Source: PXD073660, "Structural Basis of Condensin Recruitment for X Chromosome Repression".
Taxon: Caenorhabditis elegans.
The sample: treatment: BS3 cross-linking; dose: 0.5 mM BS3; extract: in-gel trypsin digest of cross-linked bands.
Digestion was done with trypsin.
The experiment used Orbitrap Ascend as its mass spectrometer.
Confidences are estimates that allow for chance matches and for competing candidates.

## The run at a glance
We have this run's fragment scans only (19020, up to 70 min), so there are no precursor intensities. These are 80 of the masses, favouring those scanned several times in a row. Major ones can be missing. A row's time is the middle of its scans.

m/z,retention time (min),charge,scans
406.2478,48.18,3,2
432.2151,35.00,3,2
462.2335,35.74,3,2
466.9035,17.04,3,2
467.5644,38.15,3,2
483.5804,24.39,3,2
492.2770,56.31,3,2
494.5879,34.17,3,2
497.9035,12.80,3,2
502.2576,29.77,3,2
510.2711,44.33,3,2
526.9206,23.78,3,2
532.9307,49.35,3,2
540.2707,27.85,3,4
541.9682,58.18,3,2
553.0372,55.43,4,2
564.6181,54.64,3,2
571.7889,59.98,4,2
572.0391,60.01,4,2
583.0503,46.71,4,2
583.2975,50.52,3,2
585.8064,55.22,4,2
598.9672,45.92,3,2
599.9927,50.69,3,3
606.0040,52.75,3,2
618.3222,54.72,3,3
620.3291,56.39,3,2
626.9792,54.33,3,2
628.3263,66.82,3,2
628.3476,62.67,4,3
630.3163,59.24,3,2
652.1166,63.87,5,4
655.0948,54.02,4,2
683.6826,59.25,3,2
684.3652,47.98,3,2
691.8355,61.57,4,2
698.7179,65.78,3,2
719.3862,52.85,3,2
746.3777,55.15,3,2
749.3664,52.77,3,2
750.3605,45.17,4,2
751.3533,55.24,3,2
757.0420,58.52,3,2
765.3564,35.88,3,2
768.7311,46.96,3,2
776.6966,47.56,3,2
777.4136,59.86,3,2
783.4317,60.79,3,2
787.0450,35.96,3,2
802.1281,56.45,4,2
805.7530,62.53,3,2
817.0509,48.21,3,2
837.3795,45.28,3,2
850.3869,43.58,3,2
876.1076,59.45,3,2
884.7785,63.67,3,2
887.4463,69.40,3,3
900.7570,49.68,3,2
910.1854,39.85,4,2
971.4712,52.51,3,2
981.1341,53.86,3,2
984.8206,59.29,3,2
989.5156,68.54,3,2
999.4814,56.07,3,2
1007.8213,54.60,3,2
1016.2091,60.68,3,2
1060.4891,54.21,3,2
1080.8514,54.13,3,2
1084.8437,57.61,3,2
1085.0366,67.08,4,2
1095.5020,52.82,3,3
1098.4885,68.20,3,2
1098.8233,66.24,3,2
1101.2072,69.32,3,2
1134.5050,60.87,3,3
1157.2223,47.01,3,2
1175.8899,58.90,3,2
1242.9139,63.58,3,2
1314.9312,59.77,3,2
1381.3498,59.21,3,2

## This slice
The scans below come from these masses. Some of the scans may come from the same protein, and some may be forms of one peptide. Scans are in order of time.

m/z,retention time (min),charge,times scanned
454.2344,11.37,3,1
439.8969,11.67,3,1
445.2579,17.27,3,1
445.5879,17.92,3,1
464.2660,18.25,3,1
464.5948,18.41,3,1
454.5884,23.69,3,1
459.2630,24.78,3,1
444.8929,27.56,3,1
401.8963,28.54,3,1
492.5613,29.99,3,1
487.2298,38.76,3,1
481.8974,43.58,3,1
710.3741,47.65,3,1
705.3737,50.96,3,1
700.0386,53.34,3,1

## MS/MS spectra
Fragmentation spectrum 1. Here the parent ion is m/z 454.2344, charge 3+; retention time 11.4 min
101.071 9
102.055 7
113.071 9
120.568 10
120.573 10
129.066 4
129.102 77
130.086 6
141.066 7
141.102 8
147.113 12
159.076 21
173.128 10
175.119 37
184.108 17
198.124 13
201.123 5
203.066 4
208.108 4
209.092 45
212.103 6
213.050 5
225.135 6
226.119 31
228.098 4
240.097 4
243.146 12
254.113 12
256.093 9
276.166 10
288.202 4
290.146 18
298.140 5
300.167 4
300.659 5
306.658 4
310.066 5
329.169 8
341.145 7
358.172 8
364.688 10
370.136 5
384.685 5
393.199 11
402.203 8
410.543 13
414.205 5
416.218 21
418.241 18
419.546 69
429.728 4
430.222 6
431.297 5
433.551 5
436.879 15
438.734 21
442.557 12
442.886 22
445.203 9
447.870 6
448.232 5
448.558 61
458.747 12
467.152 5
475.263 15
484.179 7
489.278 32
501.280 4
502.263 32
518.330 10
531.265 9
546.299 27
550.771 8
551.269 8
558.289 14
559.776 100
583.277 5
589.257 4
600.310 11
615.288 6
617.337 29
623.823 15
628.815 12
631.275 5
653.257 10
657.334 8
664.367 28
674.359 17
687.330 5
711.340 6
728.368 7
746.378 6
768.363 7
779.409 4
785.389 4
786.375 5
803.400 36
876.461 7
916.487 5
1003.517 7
Peptide call: NKDSIEQAK(cam)DR - very low
Protein: Chromosome condensation protein dpy-27 (dpy-27, P48996), if the peptide is right
Peak identities:
mz,ion
559.776,y9 2+
448.558,parent-NH3 3+
175.119,y1
803.400,y6
502.263,y8 2+
226.119,b2-NH3
546.299,y4
416.218,y10 3+
290.146,y2
674.359,y5
623.823,y10 2+
475.263,y3
558.289,b5
458.747,y7 2+
243.146,b2
393.199,y6-H2O 2+
173.128,int. SI-CO
113.071,b2-H2O 2+
101.071,imm. Q
445.203,b4
551.269,y9-H2O 2+ isotope
358.172,b3
329.169,y5-NH3 2+
402.203,y6 2+
657.334,y5-NH3
550.771,y9-H2O 2+
102.055,imm. E
341.145,b3-NH3
1003.517,y8
225.135,b2-H2O
687.330,b6
201.123,int. SI
916.487,y7
448.232,parent-H2O 3+
786.375,y6-NH3
203.066,int. DS
785.389,y6-H2O

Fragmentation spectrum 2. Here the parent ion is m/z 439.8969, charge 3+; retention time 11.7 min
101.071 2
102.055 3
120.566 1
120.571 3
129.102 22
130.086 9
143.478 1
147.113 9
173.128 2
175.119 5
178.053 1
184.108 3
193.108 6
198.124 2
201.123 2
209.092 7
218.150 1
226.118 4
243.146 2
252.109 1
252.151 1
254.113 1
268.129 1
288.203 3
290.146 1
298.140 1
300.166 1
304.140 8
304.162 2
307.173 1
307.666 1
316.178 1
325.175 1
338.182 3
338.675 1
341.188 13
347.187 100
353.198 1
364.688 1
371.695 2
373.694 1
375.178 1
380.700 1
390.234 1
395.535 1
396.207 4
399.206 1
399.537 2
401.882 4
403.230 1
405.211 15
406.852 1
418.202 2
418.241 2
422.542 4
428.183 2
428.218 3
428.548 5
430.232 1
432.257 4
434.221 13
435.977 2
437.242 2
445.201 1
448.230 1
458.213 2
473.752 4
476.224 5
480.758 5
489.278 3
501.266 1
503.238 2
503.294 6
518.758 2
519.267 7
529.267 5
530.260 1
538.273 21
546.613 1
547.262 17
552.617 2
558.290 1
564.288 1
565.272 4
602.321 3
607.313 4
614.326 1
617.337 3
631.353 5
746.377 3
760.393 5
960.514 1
Peptide call: none found

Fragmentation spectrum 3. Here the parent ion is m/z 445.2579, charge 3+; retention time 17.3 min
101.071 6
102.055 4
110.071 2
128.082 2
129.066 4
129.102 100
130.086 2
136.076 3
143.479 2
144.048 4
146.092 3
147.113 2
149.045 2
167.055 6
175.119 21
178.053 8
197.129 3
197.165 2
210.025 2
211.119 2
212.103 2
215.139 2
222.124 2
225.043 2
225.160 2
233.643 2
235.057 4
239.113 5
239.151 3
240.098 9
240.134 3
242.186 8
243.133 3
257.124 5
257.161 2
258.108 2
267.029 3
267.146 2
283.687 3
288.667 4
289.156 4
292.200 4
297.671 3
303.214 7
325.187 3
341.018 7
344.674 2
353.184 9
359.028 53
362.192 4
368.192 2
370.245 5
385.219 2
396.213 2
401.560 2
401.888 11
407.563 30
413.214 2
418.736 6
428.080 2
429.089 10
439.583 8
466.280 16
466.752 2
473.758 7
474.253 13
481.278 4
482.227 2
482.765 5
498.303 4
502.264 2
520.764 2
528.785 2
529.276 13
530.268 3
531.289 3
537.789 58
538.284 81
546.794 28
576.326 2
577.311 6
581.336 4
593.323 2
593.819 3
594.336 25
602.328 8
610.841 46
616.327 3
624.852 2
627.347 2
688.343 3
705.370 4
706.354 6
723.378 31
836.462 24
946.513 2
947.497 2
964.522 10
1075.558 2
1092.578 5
Peptide call: IKQQIEQYKR - high
Protein: Chromosome condensation protein dpy-27 (dpy-27, P48996)
Peak identities:
mz,ion
538.284,y8-NH3 2+
537.789,y8-H2O 2+
610.841,y9 2+
723.378,y5
407.563,y9 3+
546.794,y8 2+
594.336,y4
836.462,y6
175.119,y1
466.280,y3
474.253,y7-NH3 2+
964.522,y7
240.098,int. EQ-H2O
353.184,y5-H2O 2+
439.583,parent-NH3 3+
602.328,y9-NH3 2+
242.186,b2
473.758,y7-H2O 2+
303.214,y2
577.311,y4-NH3
101.071,imm. Q
418.736,y6 2+
706.354,y5-NH3
482.765,y7 2+
257.124,int. QQ
370.245,b3
1092.578,y8
705.370,y5-H2O
498.303,b4
362.192,y5 2+
102.055,imm. E
481.278,b4-NH3
289.156,y4-NH3 2+
243.133,int. IE
136.076,imm. Y
297.671,y4 2+
257.161,int. KQ
947.497,y7-NH3
1075.558,y8-NH3
225.160,b2-NH3
385.219,int. KQQ
576.326,y4-H2O
946.513,y7-H2O
258.108,int. EQ
215.139,int. IE-CO
233.643,y3 2+

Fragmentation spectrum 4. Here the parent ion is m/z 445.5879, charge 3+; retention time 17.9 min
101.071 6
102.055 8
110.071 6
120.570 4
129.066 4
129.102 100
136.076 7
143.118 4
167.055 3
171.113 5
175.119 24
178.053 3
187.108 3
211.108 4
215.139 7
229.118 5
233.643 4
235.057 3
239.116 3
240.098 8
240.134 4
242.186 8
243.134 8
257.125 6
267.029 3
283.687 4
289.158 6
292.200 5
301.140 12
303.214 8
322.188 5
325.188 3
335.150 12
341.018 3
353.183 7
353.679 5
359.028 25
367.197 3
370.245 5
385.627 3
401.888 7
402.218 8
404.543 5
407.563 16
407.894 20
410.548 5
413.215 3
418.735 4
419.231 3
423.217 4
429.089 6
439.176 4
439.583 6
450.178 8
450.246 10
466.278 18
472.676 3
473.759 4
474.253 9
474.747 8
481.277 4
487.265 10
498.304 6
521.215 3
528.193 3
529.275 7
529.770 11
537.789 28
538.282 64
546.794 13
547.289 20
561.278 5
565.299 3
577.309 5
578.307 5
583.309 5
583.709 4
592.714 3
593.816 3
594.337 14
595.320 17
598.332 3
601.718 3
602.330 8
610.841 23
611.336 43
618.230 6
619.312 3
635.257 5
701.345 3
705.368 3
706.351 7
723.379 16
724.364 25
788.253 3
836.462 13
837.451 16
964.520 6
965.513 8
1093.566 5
Peptide call: IKQQIEQYKR as its M+1 isotope - low / IKQQIEQ(deam)YKR - very low / IKQQ(deam)IEQYKR - very low
Protein: Chromosome condensation protein dpy-27 (dpy-27, P48996)
Peak identities for the leading candidate:
mz,ion
538.282,y8-NH3 2+
537.789,y8-H2O 2+
175.119,y1
610.841,y9 2+
407.894,y9 3+ isotope
466.278,y3
407.563,y9 3+
723.379,y5
594.337,y4
546.794,y8 2+
836.462,y6
474.253,y7-NH3 2+
242.186,b2
303.214,y2
602.330,y9-NH3 2+
102.055,imm. E
136.076,imm. Y
706.351,y5-NH3
101.071,imm. Q
289.158,y4-NH3 2+
498.304,b4
964.520,y7
439.583,parent-NH3 3+
353.679,y5-NH3 2+
370.245,b3
578.307,y4-NH3 isotope
577.309,y4-NH3
233.643,y3 2+
473.759,y7-H2O 2+
418.735,y6 2+
481.277,b4-NH3
705.368,y5-H2O

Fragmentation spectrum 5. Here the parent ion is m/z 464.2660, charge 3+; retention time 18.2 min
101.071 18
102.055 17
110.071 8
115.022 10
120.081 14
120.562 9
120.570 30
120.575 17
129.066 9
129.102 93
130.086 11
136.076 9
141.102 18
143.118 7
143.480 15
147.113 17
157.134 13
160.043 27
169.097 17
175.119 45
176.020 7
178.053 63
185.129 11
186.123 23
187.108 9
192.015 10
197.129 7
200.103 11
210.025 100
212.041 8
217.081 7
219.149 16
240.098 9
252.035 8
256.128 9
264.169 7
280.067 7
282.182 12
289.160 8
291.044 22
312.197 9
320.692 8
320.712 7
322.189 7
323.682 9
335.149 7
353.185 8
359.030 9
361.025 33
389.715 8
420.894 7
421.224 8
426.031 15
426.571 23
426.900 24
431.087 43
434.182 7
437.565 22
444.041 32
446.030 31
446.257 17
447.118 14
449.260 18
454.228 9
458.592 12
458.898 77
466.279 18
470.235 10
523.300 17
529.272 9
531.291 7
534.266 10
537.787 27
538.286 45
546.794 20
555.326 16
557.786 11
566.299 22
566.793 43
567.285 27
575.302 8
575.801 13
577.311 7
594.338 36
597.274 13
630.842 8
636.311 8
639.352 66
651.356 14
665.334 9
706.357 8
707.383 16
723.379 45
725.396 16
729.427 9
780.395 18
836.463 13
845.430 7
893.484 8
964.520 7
Compared with scan 3, this peptide measures about 57.02 Da heavier. Recurring here: that scan's y1, y3, y4, y5, y6, y7 and y8 2+. Moved by the same mass, divided by the ion's charge: scan 3's b4 to 555.326, y9 2+ to 639.352, y9 3+ to 426.571.
Peptide call: IK(cam)QQIEQYKR - medium
Protein: Chromosome condensation protein dpy-27 (dpy-27, P48996), if the peptide is right
Peak identities:
mz,ion
639.352,y9 2+
723.379,y5
175.119,y1
594.338,y4
537.787,y8-H2O 2+
426.571,y9 3+
546.794,y8 2+
141.102,b2-H2O 2+
101.071,imm. Q
466.279,y3
102.055,imm. E
555.326,b4
836.463,y6
458.592,parent-NH3 3+
282.182,b2-NH3
136.076,imm. Y
353.185,y5-H2O 2+
706.357,y5-NH3
630.842,y9-NH3 2+
289.160,y4-NH3 2+
964.520,y7
577.311,y4-NH3

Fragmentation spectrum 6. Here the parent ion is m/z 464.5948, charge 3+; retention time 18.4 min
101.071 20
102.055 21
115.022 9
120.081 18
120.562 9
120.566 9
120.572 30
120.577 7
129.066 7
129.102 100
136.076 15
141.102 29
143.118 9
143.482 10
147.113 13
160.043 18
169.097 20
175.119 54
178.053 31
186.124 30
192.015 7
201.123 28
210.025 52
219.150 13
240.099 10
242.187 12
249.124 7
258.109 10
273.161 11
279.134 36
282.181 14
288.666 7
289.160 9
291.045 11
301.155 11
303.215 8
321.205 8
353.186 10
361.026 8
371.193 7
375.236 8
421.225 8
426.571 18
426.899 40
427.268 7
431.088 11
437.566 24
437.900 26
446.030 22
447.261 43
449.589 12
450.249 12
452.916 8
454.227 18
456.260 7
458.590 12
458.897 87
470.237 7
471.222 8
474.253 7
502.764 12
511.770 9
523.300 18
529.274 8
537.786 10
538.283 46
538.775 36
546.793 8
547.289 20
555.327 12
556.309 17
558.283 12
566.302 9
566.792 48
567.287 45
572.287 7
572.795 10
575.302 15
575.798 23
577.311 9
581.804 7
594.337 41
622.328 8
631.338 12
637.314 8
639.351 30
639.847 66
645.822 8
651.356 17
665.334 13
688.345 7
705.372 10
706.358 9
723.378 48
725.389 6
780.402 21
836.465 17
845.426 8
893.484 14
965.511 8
Peptide call: unknown

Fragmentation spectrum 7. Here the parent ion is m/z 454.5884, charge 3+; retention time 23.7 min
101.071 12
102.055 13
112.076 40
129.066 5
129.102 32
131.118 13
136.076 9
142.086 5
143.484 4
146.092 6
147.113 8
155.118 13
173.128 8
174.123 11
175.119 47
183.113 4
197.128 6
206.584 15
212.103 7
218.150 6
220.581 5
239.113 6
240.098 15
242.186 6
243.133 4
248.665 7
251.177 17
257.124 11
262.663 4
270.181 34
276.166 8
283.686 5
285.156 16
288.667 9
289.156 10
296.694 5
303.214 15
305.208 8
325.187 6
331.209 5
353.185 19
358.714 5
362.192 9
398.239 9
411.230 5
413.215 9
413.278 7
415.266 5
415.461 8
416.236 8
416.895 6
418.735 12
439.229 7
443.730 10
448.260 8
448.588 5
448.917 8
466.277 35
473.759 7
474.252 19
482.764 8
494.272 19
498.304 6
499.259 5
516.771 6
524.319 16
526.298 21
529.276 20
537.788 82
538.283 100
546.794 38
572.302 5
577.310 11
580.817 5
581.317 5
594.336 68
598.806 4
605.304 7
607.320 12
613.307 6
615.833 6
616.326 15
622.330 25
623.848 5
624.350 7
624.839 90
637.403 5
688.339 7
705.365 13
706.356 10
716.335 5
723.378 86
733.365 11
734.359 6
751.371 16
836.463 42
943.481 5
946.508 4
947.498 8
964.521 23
Relative to scan 3, this peptide measures about 27.99 Da heavier. The peaks in common include scan 3's y4, y5, y5 2+, y6, y6 2+, y7, y7 2+ and y8 2+. Moved by the same mass, divided by the ion's charge: that scan's b2 to 270.181, b3 to 398.239, b4 to 526.298, y9 2+ to 624.839, y9 3+ to 416.895.
Peptide call: IK(fo)QQIEQYKR - fairly high
Protein: Chromosome condensation protein dpy-27 (dpy-27, P48996)
Peak identities:
mz,ion
538.283,y8-NH3 2+
624.839,y9 2+
723.378,y5
537.788,y8-H2O 2+
594.336,y4
175.119,y1
836.463,y6
546.794,y8 2+
466.277,y3
270.181,b2
964.521,y7
526.298,b4
353.185,y5-H2O 2+
474.252,y7-NH3 2+
285.156,int. K(fo)Q
303.214,y2
616.326,y9-NH3 2+
102.055,imm. E
705.365,y5-H2O
101.071,imm. Q
418.735,y6 2+
257.124,int. QQ
577.310,y4-NH3
706.356,y5-NH3
289.156,y4-NH3 2+
413.215,int. K(fo)QQ
362.192,y5 2+
136.076,imm. Y
398.239,b3
482.764,y7 2+
448.917,parent-NH3 3+
947.498,y7-NH3
473.759,y7-H2O 2+
615.833,y9-H2O 2+
416.895,y9 3+
498.304,a4
242.186,a2
448.588,parent-H2O 3+
243.133,int. IE
946.508,y7-H2O

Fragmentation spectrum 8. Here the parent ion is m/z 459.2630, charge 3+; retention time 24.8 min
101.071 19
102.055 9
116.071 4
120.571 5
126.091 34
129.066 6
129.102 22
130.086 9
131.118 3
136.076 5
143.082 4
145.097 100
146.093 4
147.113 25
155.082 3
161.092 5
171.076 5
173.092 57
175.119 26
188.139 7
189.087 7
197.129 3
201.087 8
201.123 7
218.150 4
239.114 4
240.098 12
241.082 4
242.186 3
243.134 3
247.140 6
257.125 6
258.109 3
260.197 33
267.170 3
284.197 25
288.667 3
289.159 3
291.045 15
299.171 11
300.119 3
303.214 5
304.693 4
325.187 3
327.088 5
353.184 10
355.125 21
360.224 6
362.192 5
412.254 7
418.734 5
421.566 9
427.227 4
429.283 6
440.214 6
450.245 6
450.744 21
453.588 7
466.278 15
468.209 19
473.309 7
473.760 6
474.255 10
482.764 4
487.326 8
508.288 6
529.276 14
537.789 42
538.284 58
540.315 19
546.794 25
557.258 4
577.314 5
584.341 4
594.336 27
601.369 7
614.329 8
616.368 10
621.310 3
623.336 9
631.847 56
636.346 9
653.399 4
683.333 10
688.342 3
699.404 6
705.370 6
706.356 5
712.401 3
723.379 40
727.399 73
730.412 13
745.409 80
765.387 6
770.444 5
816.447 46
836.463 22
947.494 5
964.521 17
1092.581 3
Relative to scan 3, the neutral mass is about 42.02 Da heavier. The peaks in common include scan 3's y5, y5 2+, y6, y6 2+, y7, y7 2+, y8 and y8 2+. Moved by the same mass, divided by the ion's charge: that scan's b2 to 284.197, b3 to 412.254, b4 to 540.315, y9 2+ to 631.847, y9 3+ to 421.566.
Peptide call: IK(ac)QQIEQYKR - medium / (ac)-IKQQIEQYKR - very low
Protein: Chromosome condensation protein dpy-27 (dpy-27, P48996)
Peak identities for the leading candidate:
mz,ion
538.284,y8-NH3 2+
631.847,y9 2+
537.789,y8-H2O 2+
723.379,y5
126.091,imm. K(ac)-NH3
594.336,y4
175.119,y1
546.794,y8 2+
284.197,b2
836.463,y6
101.071,imm. Q
540.315,b4
964.521,y7
466.278,y3
353.184,y5-H2O 2+
474.255,y7-NH3 2+
102.055,imm. E
421.566,y9 3+
623.336,y9-NH3 2+
412.254,b3
453.588,parent-NH3 3+
705.370,y5-H2O
473.760,y7-H2O 2+
947.494,y7-NH3
303.214,y2
577.314,y4-NH3
418.734,y6 2+
706.356,y5-NH3
136.076,imm. Y
362.192,y5 2+
427.227,int. K(ac)QQ
653.399,b5
482.764,y7 2+
289.159,y4-NH3 2+
267.170,b2-NH3
1092.581,y8

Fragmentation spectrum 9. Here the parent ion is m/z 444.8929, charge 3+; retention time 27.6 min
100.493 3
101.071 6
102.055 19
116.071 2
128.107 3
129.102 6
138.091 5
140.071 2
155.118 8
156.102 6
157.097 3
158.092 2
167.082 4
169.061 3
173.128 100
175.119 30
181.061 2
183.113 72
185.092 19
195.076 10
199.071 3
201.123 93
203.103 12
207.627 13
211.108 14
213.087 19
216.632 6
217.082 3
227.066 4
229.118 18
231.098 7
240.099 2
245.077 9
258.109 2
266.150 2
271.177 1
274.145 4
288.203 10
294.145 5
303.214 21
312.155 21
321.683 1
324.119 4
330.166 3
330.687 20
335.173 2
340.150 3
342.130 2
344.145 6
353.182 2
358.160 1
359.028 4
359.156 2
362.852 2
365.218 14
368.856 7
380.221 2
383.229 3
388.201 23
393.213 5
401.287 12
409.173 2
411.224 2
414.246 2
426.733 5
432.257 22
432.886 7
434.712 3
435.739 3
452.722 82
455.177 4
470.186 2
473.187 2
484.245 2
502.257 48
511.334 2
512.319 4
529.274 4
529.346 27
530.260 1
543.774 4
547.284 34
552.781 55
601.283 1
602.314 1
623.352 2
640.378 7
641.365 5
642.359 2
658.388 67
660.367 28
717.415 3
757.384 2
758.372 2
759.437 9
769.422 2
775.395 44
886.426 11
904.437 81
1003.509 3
Peptide call: EVTVEDLDEKR - high
Protein: Chromosome condensation protein dpy-27 (dpy-27, P48996)
Peak identities:
mz,ion
201.123,a2
452.722,y7 2+
904.437,y7
552.781,y9 2+
502.257,y8 2+
775.395,y6
547.284,y4
175.119,y1
660.367,y5
388.201,y6 2+
432.257,y3
303.214,y2
312.155,b3-H2O
330.687,y5 2+
102.055,a1
229.118,b2
211.108,b2-H2O
207.627,y3-H2O 2+
886.426,y7-H2O
245.077,int. ED
368.856,y9 3+
216.632,y3 2+
344.145,int. VED
274.145,y4 2+
543.774,y9-H2O 2+
227.066,int. ED-H2O
529.274,y4-H2O
330.166,b3
1003.509,y8
340.150,int. EDL-H2O
217.082,int. ED-CO
411.224,b4-H2O
473.187,int. EDLD
335.173,y8 3+
757.384,y6-H2O
758.372,y6-NH3
414.246,y3-H2O
642.359,y5-H2O
158.092,y1-NH3
358.160,int. EDL
530.260,y4-NH3
602.314,y10 2+
321.683,y5-H2O 2+

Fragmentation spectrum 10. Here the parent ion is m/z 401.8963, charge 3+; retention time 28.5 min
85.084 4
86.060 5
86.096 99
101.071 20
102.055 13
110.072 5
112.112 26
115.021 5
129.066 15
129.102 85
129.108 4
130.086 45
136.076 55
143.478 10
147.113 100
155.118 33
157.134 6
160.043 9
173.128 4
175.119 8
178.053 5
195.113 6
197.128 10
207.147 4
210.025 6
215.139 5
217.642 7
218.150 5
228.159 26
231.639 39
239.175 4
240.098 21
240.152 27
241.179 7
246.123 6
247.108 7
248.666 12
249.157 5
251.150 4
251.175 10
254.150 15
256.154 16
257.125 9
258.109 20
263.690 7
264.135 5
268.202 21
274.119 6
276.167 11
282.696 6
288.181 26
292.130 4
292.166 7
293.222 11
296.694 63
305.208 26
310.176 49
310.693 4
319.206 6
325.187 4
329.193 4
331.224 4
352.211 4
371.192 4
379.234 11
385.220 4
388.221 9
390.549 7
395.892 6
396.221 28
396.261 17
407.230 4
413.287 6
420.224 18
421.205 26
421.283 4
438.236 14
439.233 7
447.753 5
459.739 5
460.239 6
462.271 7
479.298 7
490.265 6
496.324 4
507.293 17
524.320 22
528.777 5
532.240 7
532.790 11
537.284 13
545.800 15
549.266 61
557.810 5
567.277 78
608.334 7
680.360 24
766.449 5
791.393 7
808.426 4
Peptide call: (+26)-IKQQIEQYK - fairly high
Protein: Chromosome condensation protein dpy-27 (dpy-27, P48996)
Peak identities:
mz,ion
147.113,y1
86.096,imm. L/I
129.102,y1-H2O
567.277,y4
549.266,y4-H2O
136.076,imm. Y
310.176,y2
130.086,y1-NH3
396.221,parent-NH3 3+
112.112,a1
421.205,y3-NH3
680.360,y5
524.320,b4
240.098,int. EQ-H2O
268.202,b2
258.109,int. EQ
101.071,imm. Q
420.224,y3-H2O
396.261,b3
507.293,b4-NH3
254.150,b4-NH3 2+
438.236,y3
102.055,imm. E
379.234,b3-NH3
532.790,y8 2+
251.175,b2-NH3
257.125,int. QQ
791.393,y6-NH3
292.166,y2-H2O
319.206,b5 2+
460.239,y7-H2O 2+ isotope
395.892,parent-H2O 3+
459.739,y7-H2O 2+
766.449,b6
447.753,b7 2+
264.135,int. QY-CO
385.220,int. KQQ
310.693,b5-NH3 2+
371.192,int. QIE
496.324,a4
808.426,y6
292.130,int. QY

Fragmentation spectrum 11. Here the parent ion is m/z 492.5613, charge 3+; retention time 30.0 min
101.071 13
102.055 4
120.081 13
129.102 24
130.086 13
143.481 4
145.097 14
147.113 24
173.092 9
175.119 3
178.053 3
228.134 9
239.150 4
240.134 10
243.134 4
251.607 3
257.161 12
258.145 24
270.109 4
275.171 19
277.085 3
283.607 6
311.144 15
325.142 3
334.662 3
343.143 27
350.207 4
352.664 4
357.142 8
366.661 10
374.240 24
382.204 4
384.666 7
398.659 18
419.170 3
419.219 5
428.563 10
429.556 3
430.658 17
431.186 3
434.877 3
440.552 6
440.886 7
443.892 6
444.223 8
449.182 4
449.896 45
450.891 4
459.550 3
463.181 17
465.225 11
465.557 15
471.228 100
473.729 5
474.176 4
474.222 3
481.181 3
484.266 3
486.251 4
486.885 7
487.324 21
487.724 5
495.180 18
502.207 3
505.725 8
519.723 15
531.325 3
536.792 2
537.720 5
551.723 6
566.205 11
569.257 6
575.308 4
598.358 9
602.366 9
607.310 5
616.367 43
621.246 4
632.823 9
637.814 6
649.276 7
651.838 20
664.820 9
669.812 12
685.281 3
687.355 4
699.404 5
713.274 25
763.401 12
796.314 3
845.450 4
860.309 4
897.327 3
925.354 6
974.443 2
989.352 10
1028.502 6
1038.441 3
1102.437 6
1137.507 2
Peptide call: M(diox)DRMFM(ox)ELVQK - low / MDRM(diox)FM(ox)ELVQK - very low
Protein: Chromosome condensation protein dpy-27 (dpy-27, P48996)
Peak identities for the leading candidate:
mz,ion
471.228,parent-CH4SO 3+
616.367,y5
713.274,b5
374.240,y3
258.145,y2-NH3
147.113,y1
129.102,y1-H2O
487.324,y4
275.171,y2
495.180,b7 2+
430.658,b6 2+
120.081,imm. F
130.086,y1-NH3
101.071,imm. Q
257.161,y2-H2O
763.401,y6
566.205,b4
989.352,b7
598.358,y5-H2O
357.142,b5 2+
486.885,parent-NH3 3+
1102.437,b8
551.723,b8 2+
925.354,b7-CH4SO
283.607,b4 2+
699.404,y6-CH4SO
350.207,y6-CH4SO 2+
382.204,y6 2+
102.055,imm. E
860.309,b6
796.314,b6-CH4SO
1038.441,b8-CH4SO
685.281,a5
1137.507,b9-CH4SO

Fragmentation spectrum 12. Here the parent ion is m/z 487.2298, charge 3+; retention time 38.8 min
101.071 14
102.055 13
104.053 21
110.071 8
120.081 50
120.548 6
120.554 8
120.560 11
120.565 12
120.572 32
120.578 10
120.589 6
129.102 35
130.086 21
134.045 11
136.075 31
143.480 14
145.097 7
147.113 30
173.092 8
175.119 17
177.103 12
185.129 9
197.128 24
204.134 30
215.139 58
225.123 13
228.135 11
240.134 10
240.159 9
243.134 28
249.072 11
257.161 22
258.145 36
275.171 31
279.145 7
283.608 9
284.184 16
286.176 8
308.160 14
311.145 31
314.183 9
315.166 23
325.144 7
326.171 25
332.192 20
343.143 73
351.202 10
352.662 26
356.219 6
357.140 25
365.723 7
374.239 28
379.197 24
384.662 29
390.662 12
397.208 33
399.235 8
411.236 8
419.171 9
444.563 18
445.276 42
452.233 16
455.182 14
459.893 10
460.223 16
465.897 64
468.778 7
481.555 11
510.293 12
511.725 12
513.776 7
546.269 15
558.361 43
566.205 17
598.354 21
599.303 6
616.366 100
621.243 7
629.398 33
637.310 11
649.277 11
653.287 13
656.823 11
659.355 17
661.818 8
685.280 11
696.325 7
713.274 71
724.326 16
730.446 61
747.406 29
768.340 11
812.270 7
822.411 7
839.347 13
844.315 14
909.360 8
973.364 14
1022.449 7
Peptide call: M(ox)DRM(ox)FMELVQK - high
Protein: Chromosome condensation protein dpy-27 (dpy-27, P48996)
Peak identities:
mz,ion
616.366,y5
713.274,b5
465.897,parent-CH4SO 3+
120.081,imm. F
258.145,y2-NH3
129.102,y1-H2O
275.171,y2
147.113,y1
747.406,y6
374.239,y3
357.140,b5 2+
257.161,y2-H2O
598.354,y5-H2O
104.053,imm. M
130.086,y1-NH3
566.205,b4
844.315,b6
101.071,imm. Q
973.364,b7
102.055,imm. E
649.277,b5-CH4SO
656.823,y10 2+
481.555,parent-NH3 3+
685.280,a5
283.608,b4 2+
419.171,b3
909.360,b7-CH4SO
1022.449,b8-CH4SO
599.303,y9 2+

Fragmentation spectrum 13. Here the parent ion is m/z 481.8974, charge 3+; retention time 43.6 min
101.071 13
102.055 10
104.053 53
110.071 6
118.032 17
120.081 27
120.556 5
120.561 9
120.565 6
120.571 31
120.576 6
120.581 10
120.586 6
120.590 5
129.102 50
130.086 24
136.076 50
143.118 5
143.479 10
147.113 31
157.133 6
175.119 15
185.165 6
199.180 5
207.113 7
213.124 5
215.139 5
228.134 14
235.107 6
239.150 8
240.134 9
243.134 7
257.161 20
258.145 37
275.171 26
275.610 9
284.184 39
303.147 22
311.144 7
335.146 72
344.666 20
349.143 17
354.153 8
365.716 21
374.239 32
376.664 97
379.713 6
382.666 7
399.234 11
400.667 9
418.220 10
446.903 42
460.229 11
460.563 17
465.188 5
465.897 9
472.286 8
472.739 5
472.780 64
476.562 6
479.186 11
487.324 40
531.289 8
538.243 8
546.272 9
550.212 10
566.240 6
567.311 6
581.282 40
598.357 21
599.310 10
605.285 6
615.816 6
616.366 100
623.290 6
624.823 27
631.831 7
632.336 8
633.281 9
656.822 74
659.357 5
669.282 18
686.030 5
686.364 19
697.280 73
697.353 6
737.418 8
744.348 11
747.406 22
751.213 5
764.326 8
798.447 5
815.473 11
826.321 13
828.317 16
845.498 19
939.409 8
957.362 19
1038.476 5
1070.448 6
Compared with scan 12, the neutral mass is about 16.00 Da lighter. The peaks in common include scan 12's y1, y2, y3, y5, y6, y9 2+ and y10 2+. Shifted by that mass, divided by the ion's charge: that scan's b4 to 550.212, b4 2+ to 275.610, b5 to 697.280, b5 2+ to 349.143, b6 to 828.317.
Peptide call: MDRM(ox)FMELVQK - high
Protein: Chromosome condensation protein dpy-27 (dpy-27, P48996)
Peak identities:
mz,ion
616.366,y5
656.822,y10 2+
697.280,b5
104.053,imm. M
129.102,y1-H2O
487.324,y4
258.145,y2-NH3
374.239,y3
147.113,y1
120.081,imm. F
624.823,y10-CH4SO 2+
275.171,y2
130.086,y1-NH3
747.406,y6
598.357,y5-H2O
257.161,y2-H2O
957.362,b7
669.282,a5
349.143,b5 2+
460.563,parent-CH4SO 3+
828.317,b6
101.071,imm. Q
479.186,b7 2+
102.055,imm. E
599.310,y9 2+
550.212,b4
633.281,b5-CH4SO
275.610,b4 2+
764.326,b6-CH4SO
1070.448,b8
566.240,int. DRM(ox)F
567.311,y9-CH4SO 2+

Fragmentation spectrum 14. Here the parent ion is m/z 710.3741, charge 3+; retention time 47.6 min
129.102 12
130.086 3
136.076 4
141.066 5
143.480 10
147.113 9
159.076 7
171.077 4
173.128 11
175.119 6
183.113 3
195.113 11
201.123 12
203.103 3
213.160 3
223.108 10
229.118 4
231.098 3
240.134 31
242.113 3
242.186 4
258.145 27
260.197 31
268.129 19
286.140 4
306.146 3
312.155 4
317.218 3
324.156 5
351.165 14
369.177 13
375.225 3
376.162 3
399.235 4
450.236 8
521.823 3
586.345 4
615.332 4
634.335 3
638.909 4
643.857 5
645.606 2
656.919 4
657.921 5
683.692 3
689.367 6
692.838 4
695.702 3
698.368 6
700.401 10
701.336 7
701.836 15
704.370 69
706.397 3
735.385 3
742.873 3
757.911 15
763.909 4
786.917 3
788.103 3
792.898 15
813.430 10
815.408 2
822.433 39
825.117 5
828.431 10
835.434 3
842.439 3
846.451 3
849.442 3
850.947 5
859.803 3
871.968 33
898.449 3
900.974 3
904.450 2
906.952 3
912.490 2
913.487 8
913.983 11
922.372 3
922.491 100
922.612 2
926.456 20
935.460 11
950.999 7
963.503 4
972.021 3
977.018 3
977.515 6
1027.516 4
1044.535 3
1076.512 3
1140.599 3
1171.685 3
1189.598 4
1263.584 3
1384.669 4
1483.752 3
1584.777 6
Peptide call: (cam)-EVTVEDLDEKRAQIADLK - low / E(cam)VTVEDLDEKRAQIADLK - low
Protein: Chromosome condensation protein dpy-27 (dpy-27, P48996)
Peak identities for the leading candidate:
mz,ion
922.491,y16 2+
704.370,parent-H2O 3+
822.433,y14 2+
871.968,y15 2+
260.197,y2
258.145,a2
926.456,b16-H2O 2+
268.129,b2-H2O
757.911,y13 2+
369.177,b3-H2O
201.123,int. VT
129.102,y1-H2O
173.128,int. VT-CO
913.983,y16-NH3 2+
935.460,b16 2+
700.401,y12 2+
813.430,y14-H2O 2+
147.113,y1
913.487,y16-H2O 2+
159.076,a1
643.857,y11 2+
242.186,y2-H2O
286.140,b2
963.503,y17-NH3 2+
615.332,y16 3+
229.118,int. VE
586.345,y10 2+
972.021,y17 2+
375.225,y3
1171.685,y10
130.086,y1-NH3
183.113,int. VT-H2O
842.439,b14 2+
521.823,y9 2+

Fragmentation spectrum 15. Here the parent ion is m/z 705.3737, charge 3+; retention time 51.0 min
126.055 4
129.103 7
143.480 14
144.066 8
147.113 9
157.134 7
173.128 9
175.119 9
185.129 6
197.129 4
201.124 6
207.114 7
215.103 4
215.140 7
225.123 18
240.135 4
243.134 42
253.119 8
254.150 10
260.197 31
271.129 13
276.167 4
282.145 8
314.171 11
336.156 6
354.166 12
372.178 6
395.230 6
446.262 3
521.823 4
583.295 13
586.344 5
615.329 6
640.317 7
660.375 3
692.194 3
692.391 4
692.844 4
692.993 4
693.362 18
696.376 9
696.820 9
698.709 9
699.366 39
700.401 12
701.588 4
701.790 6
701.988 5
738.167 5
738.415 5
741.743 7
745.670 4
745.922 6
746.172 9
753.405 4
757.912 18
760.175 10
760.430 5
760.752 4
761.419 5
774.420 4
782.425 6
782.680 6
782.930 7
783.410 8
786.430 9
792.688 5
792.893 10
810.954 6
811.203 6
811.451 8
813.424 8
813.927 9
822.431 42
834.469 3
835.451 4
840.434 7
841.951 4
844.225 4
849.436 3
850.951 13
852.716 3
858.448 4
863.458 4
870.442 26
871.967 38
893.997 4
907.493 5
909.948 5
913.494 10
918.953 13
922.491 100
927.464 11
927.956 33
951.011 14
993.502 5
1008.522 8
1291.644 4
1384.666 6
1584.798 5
Peptide call: (ac)-EVTVEDLDEKRAQIADLK - medium
Protein: Chromosome condensation protein dpy-27 (dpy-27, P48996), if the peptide is right
Peak identities:
mz,ion
922.491,y16 2+
822.431,y14 2+
243.134,a2
699.366,parent-H2O 3+
871.967,y15 2+
927.956,b16 2+
260.197,y2
870.442,b15 2+
757.912,y13 2+
918.953,b16-H2O 2+
271.129,b2
354.166,b3-H2O
700.401,y12 2+
913.494,y16-H2O 2+
813.927,y14-NH3 2+
147.113,y1
173.128,int. VT-CO
253.119,b2-H2O
813.424,y14-H2O 2+
144.066,a1
129.103,y1-H2O
157.134,int. IA-CO
185.129,int. IA
615.329,y16 3+
372.178,b3
201.124,int. VT
586.344,y10 2+
521.823,y9 2+
863.458,y15-NH3 2+
446.262,y4

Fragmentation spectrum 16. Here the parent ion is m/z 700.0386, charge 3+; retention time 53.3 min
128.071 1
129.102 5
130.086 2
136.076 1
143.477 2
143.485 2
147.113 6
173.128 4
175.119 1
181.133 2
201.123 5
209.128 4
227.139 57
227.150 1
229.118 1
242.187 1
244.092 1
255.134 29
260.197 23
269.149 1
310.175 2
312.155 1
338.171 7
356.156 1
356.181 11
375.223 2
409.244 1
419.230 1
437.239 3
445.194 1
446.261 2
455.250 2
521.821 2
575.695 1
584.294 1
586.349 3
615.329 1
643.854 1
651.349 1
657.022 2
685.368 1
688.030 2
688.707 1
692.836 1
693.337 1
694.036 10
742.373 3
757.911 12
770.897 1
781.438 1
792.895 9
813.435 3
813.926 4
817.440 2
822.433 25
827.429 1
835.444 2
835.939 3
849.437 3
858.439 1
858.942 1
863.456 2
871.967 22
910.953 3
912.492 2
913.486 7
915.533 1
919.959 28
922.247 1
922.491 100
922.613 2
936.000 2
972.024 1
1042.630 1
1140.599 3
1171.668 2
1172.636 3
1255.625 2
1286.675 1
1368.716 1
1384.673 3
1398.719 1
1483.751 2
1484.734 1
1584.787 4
Peptide call: (+26)-EVTVEDLDEKRAQIADLK - fairly high
Protein: Chromosome condensation protein dpy-27 (dpy-27, P48996)
Peak identities:
mz,ion
922.491,y16 2+
227.139,a2
255.134,b2
919.959,b16 2+
822.433,y14 2+
260.197,y2
871.967,y15 2+
757.911,y13 2+
356.181,b3
694.036,parent-H2O 3+
913.486,y16-H2O 2+
338.171,b3-H2O
147.113,y1
129.102,y1-H2O
201.123,int. VT
173.128,int. VT-CO
813.926,y14-NH3 2+
586.349,y10 2+
813.435,y14-H2O 2+
910.953,b16-H2O 2+
437.239,b4-H2O
521.821,y9 2+
375.223,y3
130.086,y1-NH3
1171.668,y10
455.250,b4
446.261,y4
863.456,y15-NH3 2+
615.329,y16 3+
972.024,y17 2+
128.071,a1
584.294,b5
643.854,y11 2+
1042.630,y9
445.194,int. TVED
229.118,int. VE
242.187,y2-H2O

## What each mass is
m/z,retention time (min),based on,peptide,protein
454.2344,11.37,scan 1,NKDSIEQAK(cam)DR (only a guess),"dpy-27, if the peptide is right"
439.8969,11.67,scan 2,unknown,-
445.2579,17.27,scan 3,IKQQIEQYKR,dpy-27
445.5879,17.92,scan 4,IKQQIEQYKR as its M+1 isotope (modification uncertain),dpy-27
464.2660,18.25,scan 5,IK(cam)QQIEQYKR (uncertain),"dpy-27, if the peptide is right"
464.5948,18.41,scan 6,unknown,-
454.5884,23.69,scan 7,IK(fo)QQIEQYKR,dpy-27
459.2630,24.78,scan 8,IK(ac)QQIEQYKR (site uncertain),dpy-27
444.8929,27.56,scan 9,EVTVEDLDEKR,dpy-27
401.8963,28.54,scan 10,(+26)-IKQQIEQYK,dpy-27
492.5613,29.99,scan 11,M(diox)DRMFM(ox)ELVQK (site uncertain),dpy-27
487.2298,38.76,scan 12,M(ox)DRM(ox)FMELVQK,dpy-27
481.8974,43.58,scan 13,MDRM(ox)FMELVQK,dpy-27
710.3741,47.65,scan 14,(cam)-EVTVEDLDEKRAQIADLK (site uncertain),dpy-27
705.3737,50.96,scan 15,(ac)-EVTVEDLDEKRAQIADLK (uncertain),"dpy-27, if the peptide is right"
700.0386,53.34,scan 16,(+26)-EVTVEDLDEKRAQIADLK,dpy-27

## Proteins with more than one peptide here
- Scans 3, 4, 7, 8, 9, 10, 11, 12, 13, 14 and 16: 5 peptides of Chromosome condensation protein dpy-27 (dpy-27, P48996). These scans cover residues 862-879, 892-901 and 903-913 of its 1469 residues. Scans 1, 5 and 15 may belong here too.